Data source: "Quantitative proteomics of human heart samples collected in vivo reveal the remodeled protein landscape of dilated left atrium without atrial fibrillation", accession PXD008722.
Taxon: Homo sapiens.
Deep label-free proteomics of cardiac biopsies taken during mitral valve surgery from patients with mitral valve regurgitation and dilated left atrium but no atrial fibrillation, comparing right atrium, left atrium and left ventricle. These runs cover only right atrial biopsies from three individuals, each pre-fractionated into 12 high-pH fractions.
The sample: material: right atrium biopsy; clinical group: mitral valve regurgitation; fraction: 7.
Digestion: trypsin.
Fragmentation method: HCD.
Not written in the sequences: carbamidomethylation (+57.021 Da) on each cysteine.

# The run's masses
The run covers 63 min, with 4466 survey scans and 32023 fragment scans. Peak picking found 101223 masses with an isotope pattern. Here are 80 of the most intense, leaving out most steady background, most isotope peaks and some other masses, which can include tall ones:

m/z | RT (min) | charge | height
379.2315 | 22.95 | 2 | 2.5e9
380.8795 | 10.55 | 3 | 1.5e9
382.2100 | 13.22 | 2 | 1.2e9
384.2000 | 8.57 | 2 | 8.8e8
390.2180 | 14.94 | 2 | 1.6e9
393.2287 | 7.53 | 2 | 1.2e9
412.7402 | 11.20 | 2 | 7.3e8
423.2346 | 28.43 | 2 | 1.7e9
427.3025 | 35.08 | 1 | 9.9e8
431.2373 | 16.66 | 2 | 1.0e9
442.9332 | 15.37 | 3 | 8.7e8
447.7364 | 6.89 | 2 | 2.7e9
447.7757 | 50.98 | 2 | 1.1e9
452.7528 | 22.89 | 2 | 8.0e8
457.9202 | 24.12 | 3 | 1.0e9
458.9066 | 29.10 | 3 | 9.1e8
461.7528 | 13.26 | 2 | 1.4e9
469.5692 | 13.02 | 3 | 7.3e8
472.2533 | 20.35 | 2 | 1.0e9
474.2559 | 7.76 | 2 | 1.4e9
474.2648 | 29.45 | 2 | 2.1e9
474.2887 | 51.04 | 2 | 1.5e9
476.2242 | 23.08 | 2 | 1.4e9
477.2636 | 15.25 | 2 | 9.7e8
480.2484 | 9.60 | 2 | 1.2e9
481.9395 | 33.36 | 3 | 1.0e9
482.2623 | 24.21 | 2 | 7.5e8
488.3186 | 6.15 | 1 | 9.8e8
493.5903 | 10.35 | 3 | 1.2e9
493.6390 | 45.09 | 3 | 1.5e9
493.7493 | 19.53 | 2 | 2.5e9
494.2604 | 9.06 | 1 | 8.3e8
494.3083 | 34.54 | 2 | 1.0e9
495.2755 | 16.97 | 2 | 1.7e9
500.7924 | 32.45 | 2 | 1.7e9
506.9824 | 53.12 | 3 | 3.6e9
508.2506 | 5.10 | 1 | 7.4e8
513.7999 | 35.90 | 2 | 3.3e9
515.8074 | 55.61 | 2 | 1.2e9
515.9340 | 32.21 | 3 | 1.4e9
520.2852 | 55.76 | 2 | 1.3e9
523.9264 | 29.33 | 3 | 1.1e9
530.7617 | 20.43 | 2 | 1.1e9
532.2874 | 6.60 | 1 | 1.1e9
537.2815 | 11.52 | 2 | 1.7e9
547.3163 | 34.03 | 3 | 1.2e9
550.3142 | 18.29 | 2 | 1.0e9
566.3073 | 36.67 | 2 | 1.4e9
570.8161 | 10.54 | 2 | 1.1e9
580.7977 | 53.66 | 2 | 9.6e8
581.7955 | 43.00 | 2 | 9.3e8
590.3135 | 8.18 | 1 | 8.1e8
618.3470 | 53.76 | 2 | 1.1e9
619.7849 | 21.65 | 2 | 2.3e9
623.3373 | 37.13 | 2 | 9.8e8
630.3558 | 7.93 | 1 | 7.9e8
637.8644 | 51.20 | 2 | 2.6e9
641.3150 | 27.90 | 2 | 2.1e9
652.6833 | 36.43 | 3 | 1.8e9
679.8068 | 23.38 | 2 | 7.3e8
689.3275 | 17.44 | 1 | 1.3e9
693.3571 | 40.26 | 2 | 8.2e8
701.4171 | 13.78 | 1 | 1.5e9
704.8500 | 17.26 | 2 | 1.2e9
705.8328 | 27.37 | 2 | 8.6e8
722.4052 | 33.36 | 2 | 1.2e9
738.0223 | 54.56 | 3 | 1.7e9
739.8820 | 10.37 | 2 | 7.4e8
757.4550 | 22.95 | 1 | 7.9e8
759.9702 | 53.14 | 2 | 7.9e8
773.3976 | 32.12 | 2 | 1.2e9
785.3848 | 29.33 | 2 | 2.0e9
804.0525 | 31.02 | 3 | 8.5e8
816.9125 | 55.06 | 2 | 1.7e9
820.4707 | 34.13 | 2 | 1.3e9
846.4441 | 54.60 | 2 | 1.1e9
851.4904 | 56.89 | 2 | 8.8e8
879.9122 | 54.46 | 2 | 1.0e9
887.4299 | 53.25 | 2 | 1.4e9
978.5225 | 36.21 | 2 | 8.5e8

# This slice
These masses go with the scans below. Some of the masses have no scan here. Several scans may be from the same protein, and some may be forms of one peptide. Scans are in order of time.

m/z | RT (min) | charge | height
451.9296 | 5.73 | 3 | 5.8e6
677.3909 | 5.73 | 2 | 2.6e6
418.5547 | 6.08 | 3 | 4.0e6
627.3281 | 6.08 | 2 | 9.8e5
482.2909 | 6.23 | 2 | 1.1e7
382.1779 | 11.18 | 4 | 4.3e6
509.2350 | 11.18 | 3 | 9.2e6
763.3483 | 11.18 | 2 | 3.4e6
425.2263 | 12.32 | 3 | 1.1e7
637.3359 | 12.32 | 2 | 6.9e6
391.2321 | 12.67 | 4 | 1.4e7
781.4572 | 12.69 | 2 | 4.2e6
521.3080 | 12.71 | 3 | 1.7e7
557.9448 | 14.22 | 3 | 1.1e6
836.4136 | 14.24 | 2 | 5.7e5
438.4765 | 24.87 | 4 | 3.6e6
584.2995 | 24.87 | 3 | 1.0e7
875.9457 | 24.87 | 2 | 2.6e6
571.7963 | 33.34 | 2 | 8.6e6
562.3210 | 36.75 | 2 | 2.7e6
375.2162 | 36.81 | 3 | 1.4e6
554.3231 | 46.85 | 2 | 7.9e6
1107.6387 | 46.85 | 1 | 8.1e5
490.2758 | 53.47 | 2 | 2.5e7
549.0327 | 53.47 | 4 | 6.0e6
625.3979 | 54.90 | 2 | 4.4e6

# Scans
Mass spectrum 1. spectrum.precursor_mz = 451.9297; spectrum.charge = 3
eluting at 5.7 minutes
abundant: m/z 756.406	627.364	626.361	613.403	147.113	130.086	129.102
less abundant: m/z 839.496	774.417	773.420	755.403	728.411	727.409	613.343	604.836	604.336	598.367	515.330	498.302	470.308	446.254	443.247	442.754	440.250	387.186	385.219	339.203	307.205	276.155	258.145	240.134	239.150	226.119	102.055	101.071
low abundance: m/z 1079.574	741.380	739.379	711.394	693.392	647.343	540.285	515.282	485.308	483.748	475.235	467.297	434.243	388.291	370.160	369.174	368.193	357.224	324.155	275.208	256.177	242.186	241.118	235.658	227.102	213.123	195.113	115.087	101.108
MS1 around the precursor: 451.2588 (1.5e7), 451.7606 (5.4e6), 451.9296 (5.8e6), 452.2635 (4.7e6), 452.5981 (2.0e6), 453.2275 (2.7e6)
Leading candidate: KEEKPEPQIKK, 99%
Protein: Triadin (TRDN, Q13061)
Fragment annotation:
y1	147.113
y2	275.208
y3	388.291
y5	613.403
y5++	307.205
y7	839.496
y10++	613.343
b2	258.145
b3	387.186
b4	515.282
b6	741.380
b8++	483.748
b9	1079.574
b9++	540.285
b10++	604.336
y1-H2O	129.102
y1-NH3	130.086
b2-H2O	240.134
b2-NH3	241.118
b3-H2O	369.174
b3-NH3	370.160
b8-NH3++	475.235
a1	101.108
precursor-NH3+++	446.254
internal PEP	324.155
internal PQI	339.203
internal PQIK	467.297
internal PEPQIK	693.392
imm Q	101.071
imm E	102.055
b10++ isotope	604.836

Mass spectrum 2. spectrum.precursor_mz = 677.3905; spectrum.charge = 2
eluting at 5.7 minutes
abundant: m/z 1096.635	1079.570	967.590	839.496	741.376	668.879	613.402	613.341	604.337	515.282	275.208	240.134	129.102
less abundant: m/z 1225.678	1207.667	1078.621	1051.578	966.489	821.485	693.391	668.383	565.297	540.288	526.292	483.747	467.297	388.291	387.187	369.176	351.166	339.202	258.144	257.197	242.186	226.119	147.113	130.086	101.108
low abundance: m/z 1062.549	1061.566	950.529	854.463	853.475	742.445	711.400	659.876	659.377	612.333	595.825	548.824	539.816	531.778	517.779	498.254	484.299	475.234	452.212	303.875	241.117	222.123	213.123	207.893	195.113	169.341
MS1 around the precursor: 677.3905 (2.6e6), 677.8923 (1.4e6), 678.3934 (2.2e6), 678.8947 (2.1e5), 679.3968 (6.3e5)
Same neutral mass as scan 1, at another charge and at about the same time. Recurring here: scan 1's b9++, b10++, y1, y2, y3, y5, y7 and y10++.
Leading candidate: KEEKPEPQIKK, 99%
Protein: Triadin (TRDN, Q13061)
Fragment annotation:
y1	147.113
y2	275.208
y3	388.291
y5	613.402
y6	742.445
y7	839.496
y8	967.590
y8++	484.299
y9	1096.635
y9++	548.824
y10	1225.678
y10++	613.341
b2	258.144
b3	387.187
b4	515.282
b5	612.333
b6	741.376
b8	966.489
b8++	483.747
b9	1079.570
b9++	540.288
b10	1207.667
b10++	604.337
y1-H2O	129.102
y1-NH3	130.086
y2-H2O	257.197
y7-H2O	821.485
y9-H2O	1078.621
y9-H2O++	539.816
b2-H2O	240.134
b2-NH3	241.117
b3-H2O	369.176
b4-NH3	498.254
b8-NH3++	475.234
b9-H2O	1061.566
b9-NH3	1062.549
b9-NH3++	531.778
b10-NH3++	595.825
a1	101.108
a9	1051.578
precursor-H2O++	668.383
precursor-NH3++	668.879
internal PQ	226.119
internal IK	242.186
internal PQI	339.202
internal PEPQ	452.212
internal PQIK	467.297
internal PEPQI	565.297
internal PEPQIK	693.391

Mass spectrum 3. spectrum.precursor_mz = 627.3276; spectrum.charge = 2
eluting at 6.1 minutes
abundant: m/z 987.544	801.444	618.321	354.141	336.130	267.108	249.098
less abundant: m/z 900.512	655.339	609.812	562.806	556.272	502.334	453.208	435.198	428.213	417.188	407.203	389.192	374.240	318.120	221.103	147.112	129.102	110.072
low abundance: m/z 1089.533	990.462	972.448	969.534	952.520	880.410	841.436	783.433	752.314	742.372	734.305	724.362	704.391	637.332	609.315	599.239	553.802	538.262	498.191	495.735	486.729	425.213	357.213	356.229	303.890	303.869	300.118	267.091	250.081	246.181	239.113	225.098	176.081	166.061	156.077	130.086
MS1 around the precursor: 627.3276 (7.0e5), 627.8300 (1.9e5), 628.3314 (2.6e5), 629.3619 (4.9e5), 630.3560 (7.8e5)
Leading candidate: EHSVPSDKQVK, 99%
Protein: Triadin (TRDN, Q13061)
Fragment annotation:
y1	147.112
y2	246.181
y3	374.240
y4	502.334
y6	704.391
y7	801.444
y8	900.512
y9	987.544
y10++	562.806
b2	267.108
b3	354.141
b4	453.208
b7	752.314
b8	880.410
y1-H2O	129.102
y1-NH3	130.086
y3-H2O	356.229
y3-NH3	357.213
y7-H2O	783.433
y9-H2O	969.534
y10-H2O++	553.802
b2-H2O	249.098
b3-H2O	336.130
b4-H2O	435.198
b7-H2O	734.305
b9-H2O	990.462
b9-H2O++	495.735
b10-H2O	1089.533
a2	239.113
a4	425.213
precursor-H2O++	618.321
internal HS	225.098
internal PSD	300.118
internal PSDK	428.213
internal PSDKQ	556.272
internal PSDKQV	655.339
imm H	110.072

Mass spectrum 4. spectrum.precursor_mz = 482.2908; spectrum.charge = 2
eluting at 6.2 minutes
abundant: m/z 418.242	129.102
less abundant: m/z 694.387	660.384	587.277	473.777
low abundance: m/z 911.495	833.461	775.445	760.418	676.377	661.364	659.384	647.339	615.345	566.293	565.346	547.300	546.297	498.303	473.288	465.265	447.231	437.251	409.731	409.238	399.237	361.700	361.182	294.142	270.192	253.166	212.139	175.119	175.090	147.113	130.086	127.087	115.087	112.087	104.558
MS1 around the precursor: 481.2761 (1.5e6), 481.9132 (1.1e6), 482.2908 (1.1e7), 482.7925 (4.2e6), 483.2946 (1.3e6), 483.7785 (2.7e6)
Leading candidate: LREVYRK, 99%
Protein: ATP-dependent 6-phosphofructokinase, liver type (PFKL, P17858)
Fragment annotation:
y1	147.113
y4	565.346
y5	694.387
b2	270.192
b3	399.237
b4	498.303
b5	661.364
b6++	409.238
y1-H2O	129.102
y1-NH3	130.086
y5-H2O	676.377
y6-NH3	833.461
b2-NH3	253.166
precursor-H2O++	473.288
precursor-NH3++	473.777
imm R-NH3	112.087

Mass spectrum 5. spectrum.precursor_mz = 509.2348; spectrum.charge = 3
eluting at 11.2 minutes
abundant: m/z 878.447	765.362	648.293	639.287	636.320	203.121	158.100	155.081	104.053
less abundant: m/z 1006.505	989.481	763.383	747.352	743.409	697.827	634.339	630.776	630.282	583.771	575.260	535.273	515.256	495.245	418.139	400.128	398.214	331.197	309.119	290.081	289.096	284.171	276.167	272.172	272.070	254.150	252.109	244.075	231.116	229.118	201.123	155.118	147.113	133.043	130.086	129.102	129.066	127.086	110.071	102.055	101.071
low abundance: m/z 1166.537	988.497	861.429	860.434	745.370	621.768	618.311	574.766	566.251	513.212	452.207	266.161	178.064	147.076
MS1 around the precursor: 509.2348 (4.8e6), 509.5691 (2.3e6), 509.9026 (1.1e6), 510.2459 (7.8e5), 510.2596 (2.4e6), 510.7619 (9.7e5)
Leading candidate: MVECQLETHNHK, 99%
Protein: Serine/threonine-protein kinase WNK2 (WNK2, Q9Y3S1)
Fragment annotation:
y1	147.113
y2	284.171
y3	398.214
y4	535.273
y5	636.320
y6	765.362
y7	878.447
y8	1006.505
y9	1166.537
y9++	583.771
y10++	648.293
y11++	697.827
b2	231.116
b10++	621.768
y1-H2O	129.102
y1-NH3	130.086
y2-H2O	266.161
y5-H2O	618.311
y6-H2O	747.352
y7-H2O	860.434
y8-H2O	988.497
y8-NH3	989.481
y8-NH3++	495.245
y9-H2O++	574.766
y9-NH3++	575.260
y10-H2O++	639.287
a2	203.121
internal VE-CO	201.123
internal VE	229.118
internal HN	252.109
internal EC-H2O	272.070
internal CQ	289.096
internal EC	290.081
internal ECQ-H2O	400.128
internal ECQ	418.139
imm Q	101.071
imm E	102.055
imm M	104.053
imm H	110.071
imm C(cam)	133.043

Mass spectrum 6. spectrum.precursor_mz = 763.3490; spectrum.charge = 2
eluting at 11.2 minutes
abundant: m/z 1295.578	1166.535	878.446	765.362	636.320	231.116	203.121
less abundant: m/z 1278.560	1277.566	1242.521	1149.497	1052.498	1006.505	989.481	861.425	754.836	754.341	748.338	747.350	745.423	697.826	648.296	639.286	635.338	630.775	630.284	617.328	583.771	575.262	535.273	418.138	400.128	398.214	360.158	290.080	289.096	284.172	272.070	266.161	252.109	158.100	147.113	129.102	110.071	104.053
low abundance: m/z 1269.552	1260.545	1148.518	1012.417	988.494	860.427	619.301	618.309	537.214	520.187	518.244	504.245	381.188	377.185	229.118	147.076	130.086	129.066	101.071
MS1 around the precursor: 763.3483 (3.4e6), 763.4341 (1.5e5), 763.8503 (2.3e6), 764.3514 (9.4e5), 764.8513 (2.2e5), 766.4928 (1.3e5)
Same neutral mass as scan 5, in a different charge state and at about the same time. Shared peaks include scan 5's y5, y6, y7, y8, y9, y9++, y10++ and y11++.
Leading candidate: MVECQLETHNHK, 99%
Protein: Serine/threonine-protein kinase WNK2 (WNK2, Q9Y3S1)
Fragment annotation:
y1	147.113
y2	284.172
y3	398.214
y4	535.273
y5	636.320
y6	765.362
y7	878.446
y8	1006.505
y9	1166.535
y9++	583.771
y10	1295.578
y10++	648.296
y11++	697.826
b2	231.116
b3	360.158
b4	520.187
b10	1242.521
y1-H2O	129.102
y1-NH3	130.086
y2-H2O	266.161
y3-NH3	381.188
y4-NH3	518.244
y5-H2O	618.309
y6-H2O	747.350
y6-NH3	748.338
y7-NH3	861.425
y8-H2O	988.494
y8-NH3	989.481
y9-H2O	1148.518
y9-NH3++	575.262
y10-H2O	1277.566
y10-NH3	1278.560
y10-H2O++	639.286
a2	203.121
precursor-H2O++	754.341
precursor-NH3++	754.836
internal VE	229.118
internal HN	252.109
internal EC-H2O	272.070
internal CQ	289.096
internal EC	290.080
internal ECQ-H2O	400.128
internal ECQ	418.138
imm Q	101.071
imm M	104.053
imm H	110.071

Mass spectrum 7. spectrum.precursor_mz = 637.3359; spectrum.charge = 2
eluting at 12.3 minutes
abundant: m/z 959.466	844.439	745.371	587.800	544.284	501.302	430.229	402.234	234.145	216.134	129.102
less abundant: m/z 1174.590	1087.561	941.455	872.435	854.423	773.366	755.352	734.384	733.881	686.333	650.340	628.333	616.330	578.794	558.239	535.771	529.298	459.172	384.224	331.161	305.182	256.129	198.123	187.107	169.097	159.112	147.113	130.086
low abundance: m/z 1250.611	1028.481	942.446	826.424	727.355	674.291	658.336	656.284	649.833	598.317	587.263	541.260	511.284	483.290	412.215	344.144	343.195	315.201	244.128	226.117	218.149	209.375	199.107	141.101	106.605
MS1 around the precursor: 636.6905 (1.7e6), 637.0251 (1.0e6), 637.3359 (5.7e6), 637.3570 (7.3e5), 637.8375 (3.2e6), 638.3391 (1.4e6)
Leading candidate: VSKDVEDVPASK, 99%
Protein: Triadin (TRDN, Q13061)
Fragment annotation:
y1	147.113
y2	234.145
y3	305.182
y4	402.234
y5	501.302
y6	616.330
y7	745.371
y8	844.439
y9	959.466
y10	1087.561
y10++	544.284
y11	1174.590
y11++	587.800
b2	187.107
b3	315.201
b4	430.229
b5	529.298
b6	658.336
b7	773.366
b8	872.435
y1-H2O	129.102
y1-NH3	130.086
y2-H2O	216.134
y4-H2O	384.224
y5-H2O	483.290
y6-H2O	598.317
y7-H2O	727.355
y8-H2O	826.424
y9-H2O	941.455
y9-NH3	942.446
y10-NH3++	535.771
y11-H2O++	578.794
b2-H2O	169.097
b4-H2O	412.215
b5-H2O	511.284
b7-H2O	755.352
b8-H2O	854.423
a2	159.112
precursor-H2O++	628.333
internal KD	244.128
internal PAS	256.129
internal SKD	331.161
internal KDV	343.195
internal DVE	344.144
internal DVED	459.172

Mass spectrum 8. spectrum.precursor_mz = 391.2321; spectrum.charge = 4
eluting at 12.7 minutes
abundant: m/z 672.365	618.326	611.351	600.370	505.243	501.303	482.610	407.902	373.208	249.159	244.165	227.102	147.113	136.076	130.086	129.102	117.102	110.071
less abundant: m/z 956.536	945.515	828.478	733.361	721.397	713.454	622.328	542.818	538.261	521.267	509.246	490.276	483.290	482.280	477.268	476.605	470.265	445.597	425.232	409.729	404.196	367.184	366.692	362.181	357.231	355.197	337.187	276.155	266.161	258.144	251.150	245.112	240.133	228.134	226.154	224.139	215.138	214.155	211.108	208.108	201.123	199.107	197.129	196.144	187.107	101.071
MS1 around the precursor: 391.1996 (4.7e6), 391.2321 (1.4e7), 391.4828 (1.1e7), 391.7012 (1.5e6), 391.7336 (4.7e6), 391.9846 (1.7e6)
Leading candidate: VQIHKQDIVKPEK, 99%
Protein: Triadin (TRDN, Q13061)
Fragment annotation:
y1	147.113
y2	276.155
y3	373.208
y3++	187.107
y4	501.303
y5	600.370
y6	713.454
y6++	357.231
y7	828.478
y8	956.536
y9++	542.818
y10++	611.351
y10+++	407.902
y11+++	445.597
b2	228.134
b7++	425.232
y1-H2O	129.102
y1-NH3	130.086
y2-H2O	258.144
y3-H2O	355.197
y4-H2O	483.290
y8-NH3++	470.265
b2-NH3	211.108
b8-NH3	945.515
internal HKQD	509.246
imm Q	101.071
imm H	110.071

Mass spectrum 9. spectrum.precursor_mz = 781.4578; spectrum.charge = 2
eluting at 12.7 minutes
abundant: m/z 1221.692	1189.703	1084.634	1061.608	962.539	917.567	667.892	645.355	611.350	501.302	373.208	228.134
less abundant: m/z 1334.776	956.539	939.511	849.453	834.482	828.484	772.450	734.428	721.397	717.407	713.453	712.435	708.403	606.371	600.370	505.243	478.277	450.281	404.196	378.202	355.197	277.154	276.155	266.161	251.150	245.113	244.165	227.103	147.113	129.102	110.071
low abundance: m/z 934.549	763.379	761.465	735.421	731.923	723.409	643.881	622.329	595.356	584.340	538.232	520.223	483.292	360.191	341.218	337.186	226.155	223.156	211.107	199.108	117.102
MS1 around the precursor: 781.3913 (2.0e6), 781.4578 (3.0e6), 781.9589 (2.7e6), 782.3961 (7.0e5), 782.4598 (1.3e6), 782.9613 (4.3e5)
Same neutral mass as scan 8, in a different charge state and at about the same time. Recurring here: scan 8's y2, y3, y4, y5, y6, y7, y8 and y10++.
Leading candidate: VQIHKQDIVKPEK, 99%
Protein: Triadin (TRDN, Q13061)
Fragment annotation:
y1	147.113
y2	276.155
y3	373.208
y4	501.302
y5	600.370
y6	713.453
y7	828.484
y8	956.539
y9	1084.634
y10	1221.692
y10++	611.350
y11	1334.776
y11++	667.892
y12++	731.923
b2	228.134
b3	341.218
b4	478.277
b5	606.371
b6	734.428
b7	849.453
b8	962.539
b9	1061.608
b10	1189.703
b10++	595.356
b11++	643.881
b12++	708.403
y1-H2O	129.102
y3-H2O	355.197
y4-H2O	483.292
y8-NH3	939.511
y12-NH3++	723.409
b2-NH3	211.107
b6-NH3	717.407
a4	450.281
a8	934.549
precursor-H2O++	772.450
internal PE-CO	199.108
internal IH-CO	223.156
internal KP	226.155
internal PE	227.103
internal IH	251.150
internal HK	266.161
imm H	110.071

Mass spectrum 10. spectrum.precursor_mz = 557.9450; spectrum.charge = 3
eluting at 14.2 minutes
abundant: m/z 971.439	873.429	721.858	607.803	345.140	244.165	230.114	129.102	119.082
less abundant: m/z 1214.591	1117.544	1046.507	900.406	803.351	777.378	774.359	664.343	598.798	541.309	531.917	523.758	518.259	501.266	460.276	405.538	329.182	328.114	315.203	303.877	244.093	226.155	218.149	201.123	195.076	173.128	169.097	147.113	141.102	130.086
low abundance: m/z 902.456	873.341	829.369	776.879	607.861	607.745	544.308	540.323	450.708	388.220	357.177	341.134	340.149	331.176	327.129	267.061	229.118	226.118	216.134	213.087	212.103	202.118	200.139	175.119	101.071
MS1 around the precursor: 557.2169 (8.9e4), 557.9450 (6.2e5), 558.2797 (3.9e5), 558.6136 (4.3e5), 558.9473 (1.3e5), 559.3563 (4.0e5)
Leading candidate: TQDLPAGSKDDSAAAPK, 99%
Protein: Rho GTPase-activating protein 23 (ARHGAP23, Q9P227)
Fragment annotation:
y1	147.113
y2	244.165
y3	315.203
y6	544.308
y8	774.359
y9	902.456
y11	1046.507
y11++	523.758
y12	1117.544
y13	1214.591
y13++	607.803
y14++	664.343
y15++	721.858
b2	230.114
b3	345.140
y1-H2O	129.102
y1-NH3	130.086
y2-H2O	226.155
y13-H2O++	598.798
y16-H2O++	776.879
y16-NH3++	777.378
b2-H2O	212.103
b2-NH3	213.087
b3-H2O	327.129
b3-NH3	328.114
a2	202.118
internal PA-CO	141.102
internal PA	169.097
internal DL-CO	201.123
internal SK	216.134
internal PAG	226.118
internal DL	229.118
internal QD	244.093
internal QDL	357.177
imm Q	101.071

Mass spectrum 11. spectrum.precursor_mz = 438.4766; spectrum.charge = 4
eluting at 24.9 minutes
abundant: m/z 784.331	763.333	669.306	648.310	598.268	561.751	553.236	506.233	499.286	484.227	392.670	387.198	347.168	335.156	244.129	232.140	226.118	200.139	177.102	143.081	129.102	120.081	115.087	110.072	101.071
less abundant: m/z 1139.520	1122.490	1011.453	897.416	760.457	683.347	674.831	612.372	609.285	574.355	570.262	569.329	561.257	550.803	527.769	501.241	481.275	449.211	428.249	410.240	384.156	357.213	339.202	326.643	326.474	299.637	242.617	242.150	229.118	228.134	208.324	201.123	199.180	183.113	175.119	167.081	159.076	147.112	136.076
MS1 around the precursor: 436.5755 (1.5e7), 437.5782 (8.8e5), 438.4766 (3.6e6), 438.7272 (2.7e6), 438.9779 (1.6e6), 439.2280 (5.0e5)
Leading candidate: AADKLIQNLDANHDGR, 99%
Protein: Protein S100-A16 (S100A16, Q96FQ6)
Fragment annotation:
y1	175.119
y2	232.140
y3	347.168
y4	484.227
y4++	242.617
y5	598.268
y5++	299.637
y6	669.306
y6++	335.156
y7	784.331
y7++	392.670
y8	897.416
y8++	449.211
y9	1011.453
y9++	506.233
y10	1139.520
y10++	570.262
y12++	683.347
b2	143.081
b5	499.286
b6	612.372
y6-NH3++	326.643
y7-NH3++	384.156
y10-NH3	1122.490
y10-H2O++	561.257
y10-NH3++	561.751
y12-NH3++	674.831
b5-H2O	481.275
a2	115.087
internal NL-CO	200.139
internal LD-CO	201.123
internal NL	228.134
internal LD	229.118
internal IQ	242.150
internal DK	244.129
internal DKL	357.213
internal ADKL	428.249
imm Q	101.071
imm H	110.072

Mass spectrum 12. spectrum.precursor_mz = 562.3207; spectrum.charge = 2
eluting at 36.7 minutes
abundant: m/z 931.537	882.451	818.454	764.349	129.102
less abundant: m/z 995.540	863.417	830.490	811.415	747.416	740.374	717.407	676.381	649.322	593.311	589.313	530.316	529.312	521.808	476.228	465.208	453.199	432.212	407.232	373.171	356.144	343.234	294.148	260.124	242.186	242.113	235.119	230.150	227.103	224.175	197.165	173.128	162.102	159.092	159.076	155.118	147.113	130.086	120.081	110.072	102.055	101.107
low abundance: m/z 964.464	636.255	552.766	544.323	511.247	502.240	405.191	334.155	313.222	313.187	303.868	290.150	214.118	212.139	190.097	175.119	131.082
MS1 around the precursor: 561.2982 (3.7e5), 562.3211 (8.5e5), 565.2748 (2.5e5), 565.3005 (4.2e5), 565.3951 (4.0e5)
Leading candidate: KLAAFWLM[Oxidation]K, 99%
Protein: Regulator of microtubule dynamics protein 1 (RMDN1, Q96DB5)
Fragment annotation:
y1	147.113
y2	294.148
y3	407.232
y4	593.311
y5	740.374
y6	811.415
y7	882.451
y8	995.540
b2	242.186
b3	313.222
b6	717.407
b7	830.490
y1-H2O	129.102
y1-NH3	130.086
y2-CH4SO	230.150
y3-CH4SO	343.234
y4-CH4SO	529.312
y5-CH4SO	676.381
y6-CH4SO	747.416
y7-CH4SO	818.454
y8-CH4SO	931.537
b2-H2O	224.175
a1	101.107
precursor-CH4SO++	530.316
internal AAF	290.150
internal AFW	405.191
internal AAFW	476.228
imm F	120.081
imm W	159.092

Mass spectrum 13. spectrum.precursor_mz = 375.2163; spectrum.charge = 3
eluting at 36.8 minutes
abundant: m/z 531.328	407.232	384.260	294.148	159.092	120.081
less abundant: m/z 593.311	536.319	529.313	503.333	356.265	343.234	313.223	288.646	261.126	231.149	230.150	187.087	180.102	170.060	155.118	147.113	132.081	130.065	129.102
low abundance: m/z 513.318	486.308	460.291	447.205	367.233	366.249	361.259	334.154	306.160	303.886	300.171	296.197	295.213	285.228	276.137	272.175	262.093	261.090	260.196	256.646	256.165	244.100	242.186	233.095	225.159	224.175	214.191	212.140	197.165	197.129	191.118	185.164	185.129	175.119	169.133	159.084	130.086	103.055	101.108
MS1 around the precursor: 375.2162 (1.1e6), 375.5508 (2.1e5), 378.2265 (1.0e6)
Same neutral mass as scan 12, at another charge and at about the same time. The peaks in common include that scan's b2, b3, y1, y2, y3 and y4.
Leading candidate: KLAAFWLM[Oxidation]K, 99%
Protein: Regulator of microtubule dynamics protein 1 (RMDN1, Q96DB5)
Fragment annotation:
y1	147.113
y2	294.148
y3	407.232
y4	593.311
b2	242.186
b3	313.223
b4	384.260
b5	531.328
y1-H2O	129.102
y1-NH3	130.086
y2-CH4SO	230.150
y2-H2O	276.137
y3-CH4SO	343.234
y4-CH4SO	529.313
y4-NH3++	288.646
b2-H2O	224.175
b2-NH3	225.159
b3-H2O	295.213
b3-NH3	296.197
b4-H2O	366.249
b4-NH3	367.233
b5-H2O	513.318
a1	101.108
a2	214.191
a3	285.228
a4	356.265
a5	503.333
internal LA	185.129
internal LAA	256.165
internal LM[Oxidation]	261.126
internal WL-CO	272.175
internal WL	300.171
internal FW-CO	306.160
internal FW	334.154
internal WLM[Oxidation]	447.205
imm F	120.081
imm W	159.092

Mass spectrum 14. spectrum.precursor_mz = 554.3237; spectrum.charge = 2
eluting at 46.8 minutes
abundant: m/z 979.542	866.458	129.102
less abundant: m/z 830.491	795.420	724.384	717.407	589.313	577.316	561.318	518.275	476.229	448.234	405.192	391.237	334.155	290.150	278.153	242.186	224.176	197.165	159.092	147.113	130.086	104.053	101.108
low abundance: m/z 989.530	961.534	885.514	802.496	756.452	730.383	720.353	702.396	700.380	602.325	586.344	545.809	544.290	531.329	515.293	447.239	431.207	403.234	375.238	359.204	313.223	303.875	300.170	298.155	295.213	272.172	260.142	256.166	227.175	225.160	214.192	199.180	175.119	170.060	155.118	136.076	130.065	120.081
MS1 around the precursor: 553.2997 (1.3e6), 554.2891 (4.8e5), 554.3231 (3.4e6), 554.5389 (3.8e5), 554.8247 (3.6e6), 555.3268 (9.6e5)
Relative to scan 12, this peptide measures about 15.99 Da lighter. The peaks in common include scan 12's b2, b3, b6, b7 and y1. Shifted by that mass: scan 12's y2 to 278.153, y3 to 391.237, y4 to 577.316, y5 to 724.384, y6 to 795.420.
Leading candidate: KLAAFWLMK, 99%
Protein: Regulator of microtubule dynamics protein 1 (RMDN1, Q96DB5)
Fragment annotation:
y1	147.113
y2	278.153
y3	391.237
y4	577.316
y5	724.384
y6	795.420
y7	866.458
y8	979.542
b2	242.186
b3	313.223
b5	531.329
b6	717.407
b6++	359.204
b7	830.491
b8	961.534
y1-H2O	129.102
y1-NH3	130.086
y2-H2O	260.142
b2-H2O	224.176
b2-NH3	225.160
b3-H2O	295.213
b6-NH3	700.380
a1	101.108
a2	214.192
a7	802.496
precursor-NH3++	545.809
internal LAA	256.166
internal AAF	290.150
internal WL	300.170
internal FW	334.155
internal LAAF	403.234
internal AFW	405.192
internal WLM	431.207
internal FWL	447.239
internal AAFW	476.229
internal AFWL	518.275
imm M	104.053
imm F	120.081
imm W	159.092

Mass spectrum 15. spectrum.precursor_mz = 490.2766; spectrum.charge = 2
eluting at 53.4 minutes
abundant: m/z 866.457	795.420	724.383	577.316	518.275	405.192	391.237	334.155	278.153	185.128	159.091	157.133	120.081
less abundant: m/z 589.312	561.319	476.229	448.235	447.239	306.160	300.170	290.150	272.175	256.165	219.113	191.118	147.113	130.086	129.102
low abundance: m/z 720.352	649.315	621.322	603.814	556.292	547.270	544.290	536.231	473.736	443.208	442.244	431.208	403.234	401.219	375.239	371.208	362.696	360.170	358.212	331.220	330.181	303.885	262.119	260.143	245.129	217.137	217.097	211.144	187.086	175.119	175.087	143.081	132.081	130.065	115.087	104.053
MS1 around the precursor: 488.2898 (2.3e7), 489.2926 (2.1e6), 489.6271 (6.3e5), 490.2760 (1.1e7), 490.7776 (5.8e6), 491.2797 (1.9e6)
Against scan 14, the neutral mass is about 128.09 Da lighter. Recurring here: that scan's y1, y2, y3, y4, y5, y6 and y7. Moved by the same mass: that scan's b3 to 185.128 (b2 here), b5 to 403.234 (b4 here), b6 to 589.312 (b5 here).
Leading candidate: LAAFWLMK, 99%
Protein: Regulator of microtubule dynamics protein 1 (RMDN1, Q96DB5)
Fragment annotation:
y1	147.113
y2	278.153
y3	391.237
y4	577.316
y5	724.383
y5++	362.696
y6	795.420
y7	866.457
b2	185.128
b3	256.165
b4	403.234
b5	589.312
y1-H2O	129.102
y1-NH3	130.086
y2-H2O	260.143
a2	157.133
a4	375.239
a5	561.319
internal AA-CO	115.087
internal AA	143.081
internal AF-CO	191.118
internal LM-CO	217.137
internal AF	219.113
internal LM	245.129
internal WL-CO	272.175
internal AAF	290.150
internal WL	300.170
internal FW-CO	306.160
internal FW	334.155
internal AFW	405.192
internal WLM	431.208
internal FWL	447.239
internal AAFW	476.229
internal AFWL	518.275
imm M	104.053
imm F	120.081
imm W	159.091

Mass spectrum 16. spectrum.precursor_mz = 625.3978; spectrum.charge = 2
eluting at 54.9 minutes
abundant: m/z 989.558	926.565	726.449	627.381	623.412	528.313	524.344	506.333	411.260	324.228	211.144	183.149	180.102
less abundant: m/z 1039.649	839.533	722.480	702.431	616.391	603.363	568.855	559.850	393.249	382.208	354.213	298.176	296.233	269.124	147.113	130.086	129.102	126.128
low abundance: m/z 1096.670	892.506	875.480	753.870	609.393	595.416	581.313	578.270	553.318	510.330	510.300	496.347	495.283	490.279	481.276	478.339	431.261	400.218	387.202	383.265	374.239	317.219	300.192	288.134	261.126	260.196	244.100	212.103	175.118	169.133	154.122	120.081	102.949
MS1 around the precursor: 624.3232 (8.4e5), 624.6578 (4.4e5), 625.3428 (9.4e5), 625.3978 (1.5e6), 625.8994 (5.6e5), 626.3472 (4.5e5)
Leading candidate: none found

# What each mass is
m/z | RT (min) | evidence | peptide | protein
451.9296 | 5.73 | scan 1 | KEEKPEPQIKK | TRDN
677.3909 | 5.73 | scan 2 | KEEKPEPQIKK | TRDN
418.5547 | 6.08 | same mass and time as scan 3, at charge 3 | EHSVPSDKQVK | TRDN
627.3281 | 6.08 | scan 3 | EHSVPSDKQVK | TRDN
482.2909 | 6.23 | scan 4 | LREVYRK | PFKL
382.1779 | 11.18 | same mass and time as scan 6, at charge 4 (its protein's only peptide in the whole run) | MVECQLETHNHK | WNK2 (rests on one peptide)
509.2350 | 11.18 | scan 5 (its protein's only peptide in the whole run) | MVECQLETHNHK | WNK2 (rests on one peptide)
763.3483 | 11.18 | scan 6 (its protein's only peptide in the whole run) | MVECQLETHNHK | WNK2 (rests on one peptide)
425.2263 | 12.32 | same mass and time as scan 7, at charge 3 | VSKDVEDVPASK | TRDN
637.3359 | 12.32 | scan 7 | VSKDVEDVPASK | TRDN
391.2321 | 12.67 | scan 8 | VQIHKQDIVKPEK | TRDN
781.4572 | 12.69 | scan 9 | VQIHKQDIVKPEK | TRDN
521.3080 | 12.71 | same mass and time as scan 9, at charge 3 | VQIHKQDIVKPEK | TRDN
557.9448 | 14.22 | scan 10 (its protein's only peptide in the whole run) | TQDLPAGSKDDSAAAPK | ARHGAP23 (rests on one peptide)
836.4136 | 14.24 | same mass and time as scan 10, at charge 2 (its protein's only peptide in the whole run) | TQDLPAGSKDDSAAAPK | ARHGAP23 (rests on one peptide)
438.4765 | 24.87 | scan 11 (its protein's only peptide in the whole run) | AADKLIQNLDANHDGR | S100A16 (rests on one peptide)
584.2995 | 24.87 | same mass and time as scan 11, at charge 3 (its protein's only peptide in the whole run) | AADKLIQNLDANHDGR | S100A16 (rests on one peptide)
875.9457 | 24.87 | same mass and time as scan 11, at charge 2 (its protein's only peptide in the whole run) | AADKLIQNLDANHDGR | S100A16 (rests on one peptide)
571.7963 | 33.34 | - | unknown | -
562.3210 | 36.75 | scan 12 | KLAAFWLM[Oxidation]K | RMDN1
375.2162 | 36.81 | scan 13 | KLAAFWLM[Oxidation]K | RMDN1
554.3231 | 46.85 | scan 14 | KLAAFWLMK | RMDN1
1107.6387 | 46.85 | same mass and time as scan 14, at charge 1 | KLAAFWLMK | RMDN1
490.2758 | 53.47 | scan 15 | LAAFWLMK | RMDN1
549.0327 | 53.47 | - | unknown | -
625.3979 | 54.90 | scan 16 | unknown | -

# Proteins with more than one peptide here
- Scans 1, 2, 3, 7, 8 and 9: 4 peptides of Triadin (TRDN, Q13061). These scans cover residues 413-423, 518-528, 538-550 and 657-668 of its 729 residues.
- Scans 12, 13, 14 and 15: 2 peptides of Regulator of microtubule dynamics protein 1 (RMDN1, Q96DB5). These scans cover residues 277-285 of its 314 residues.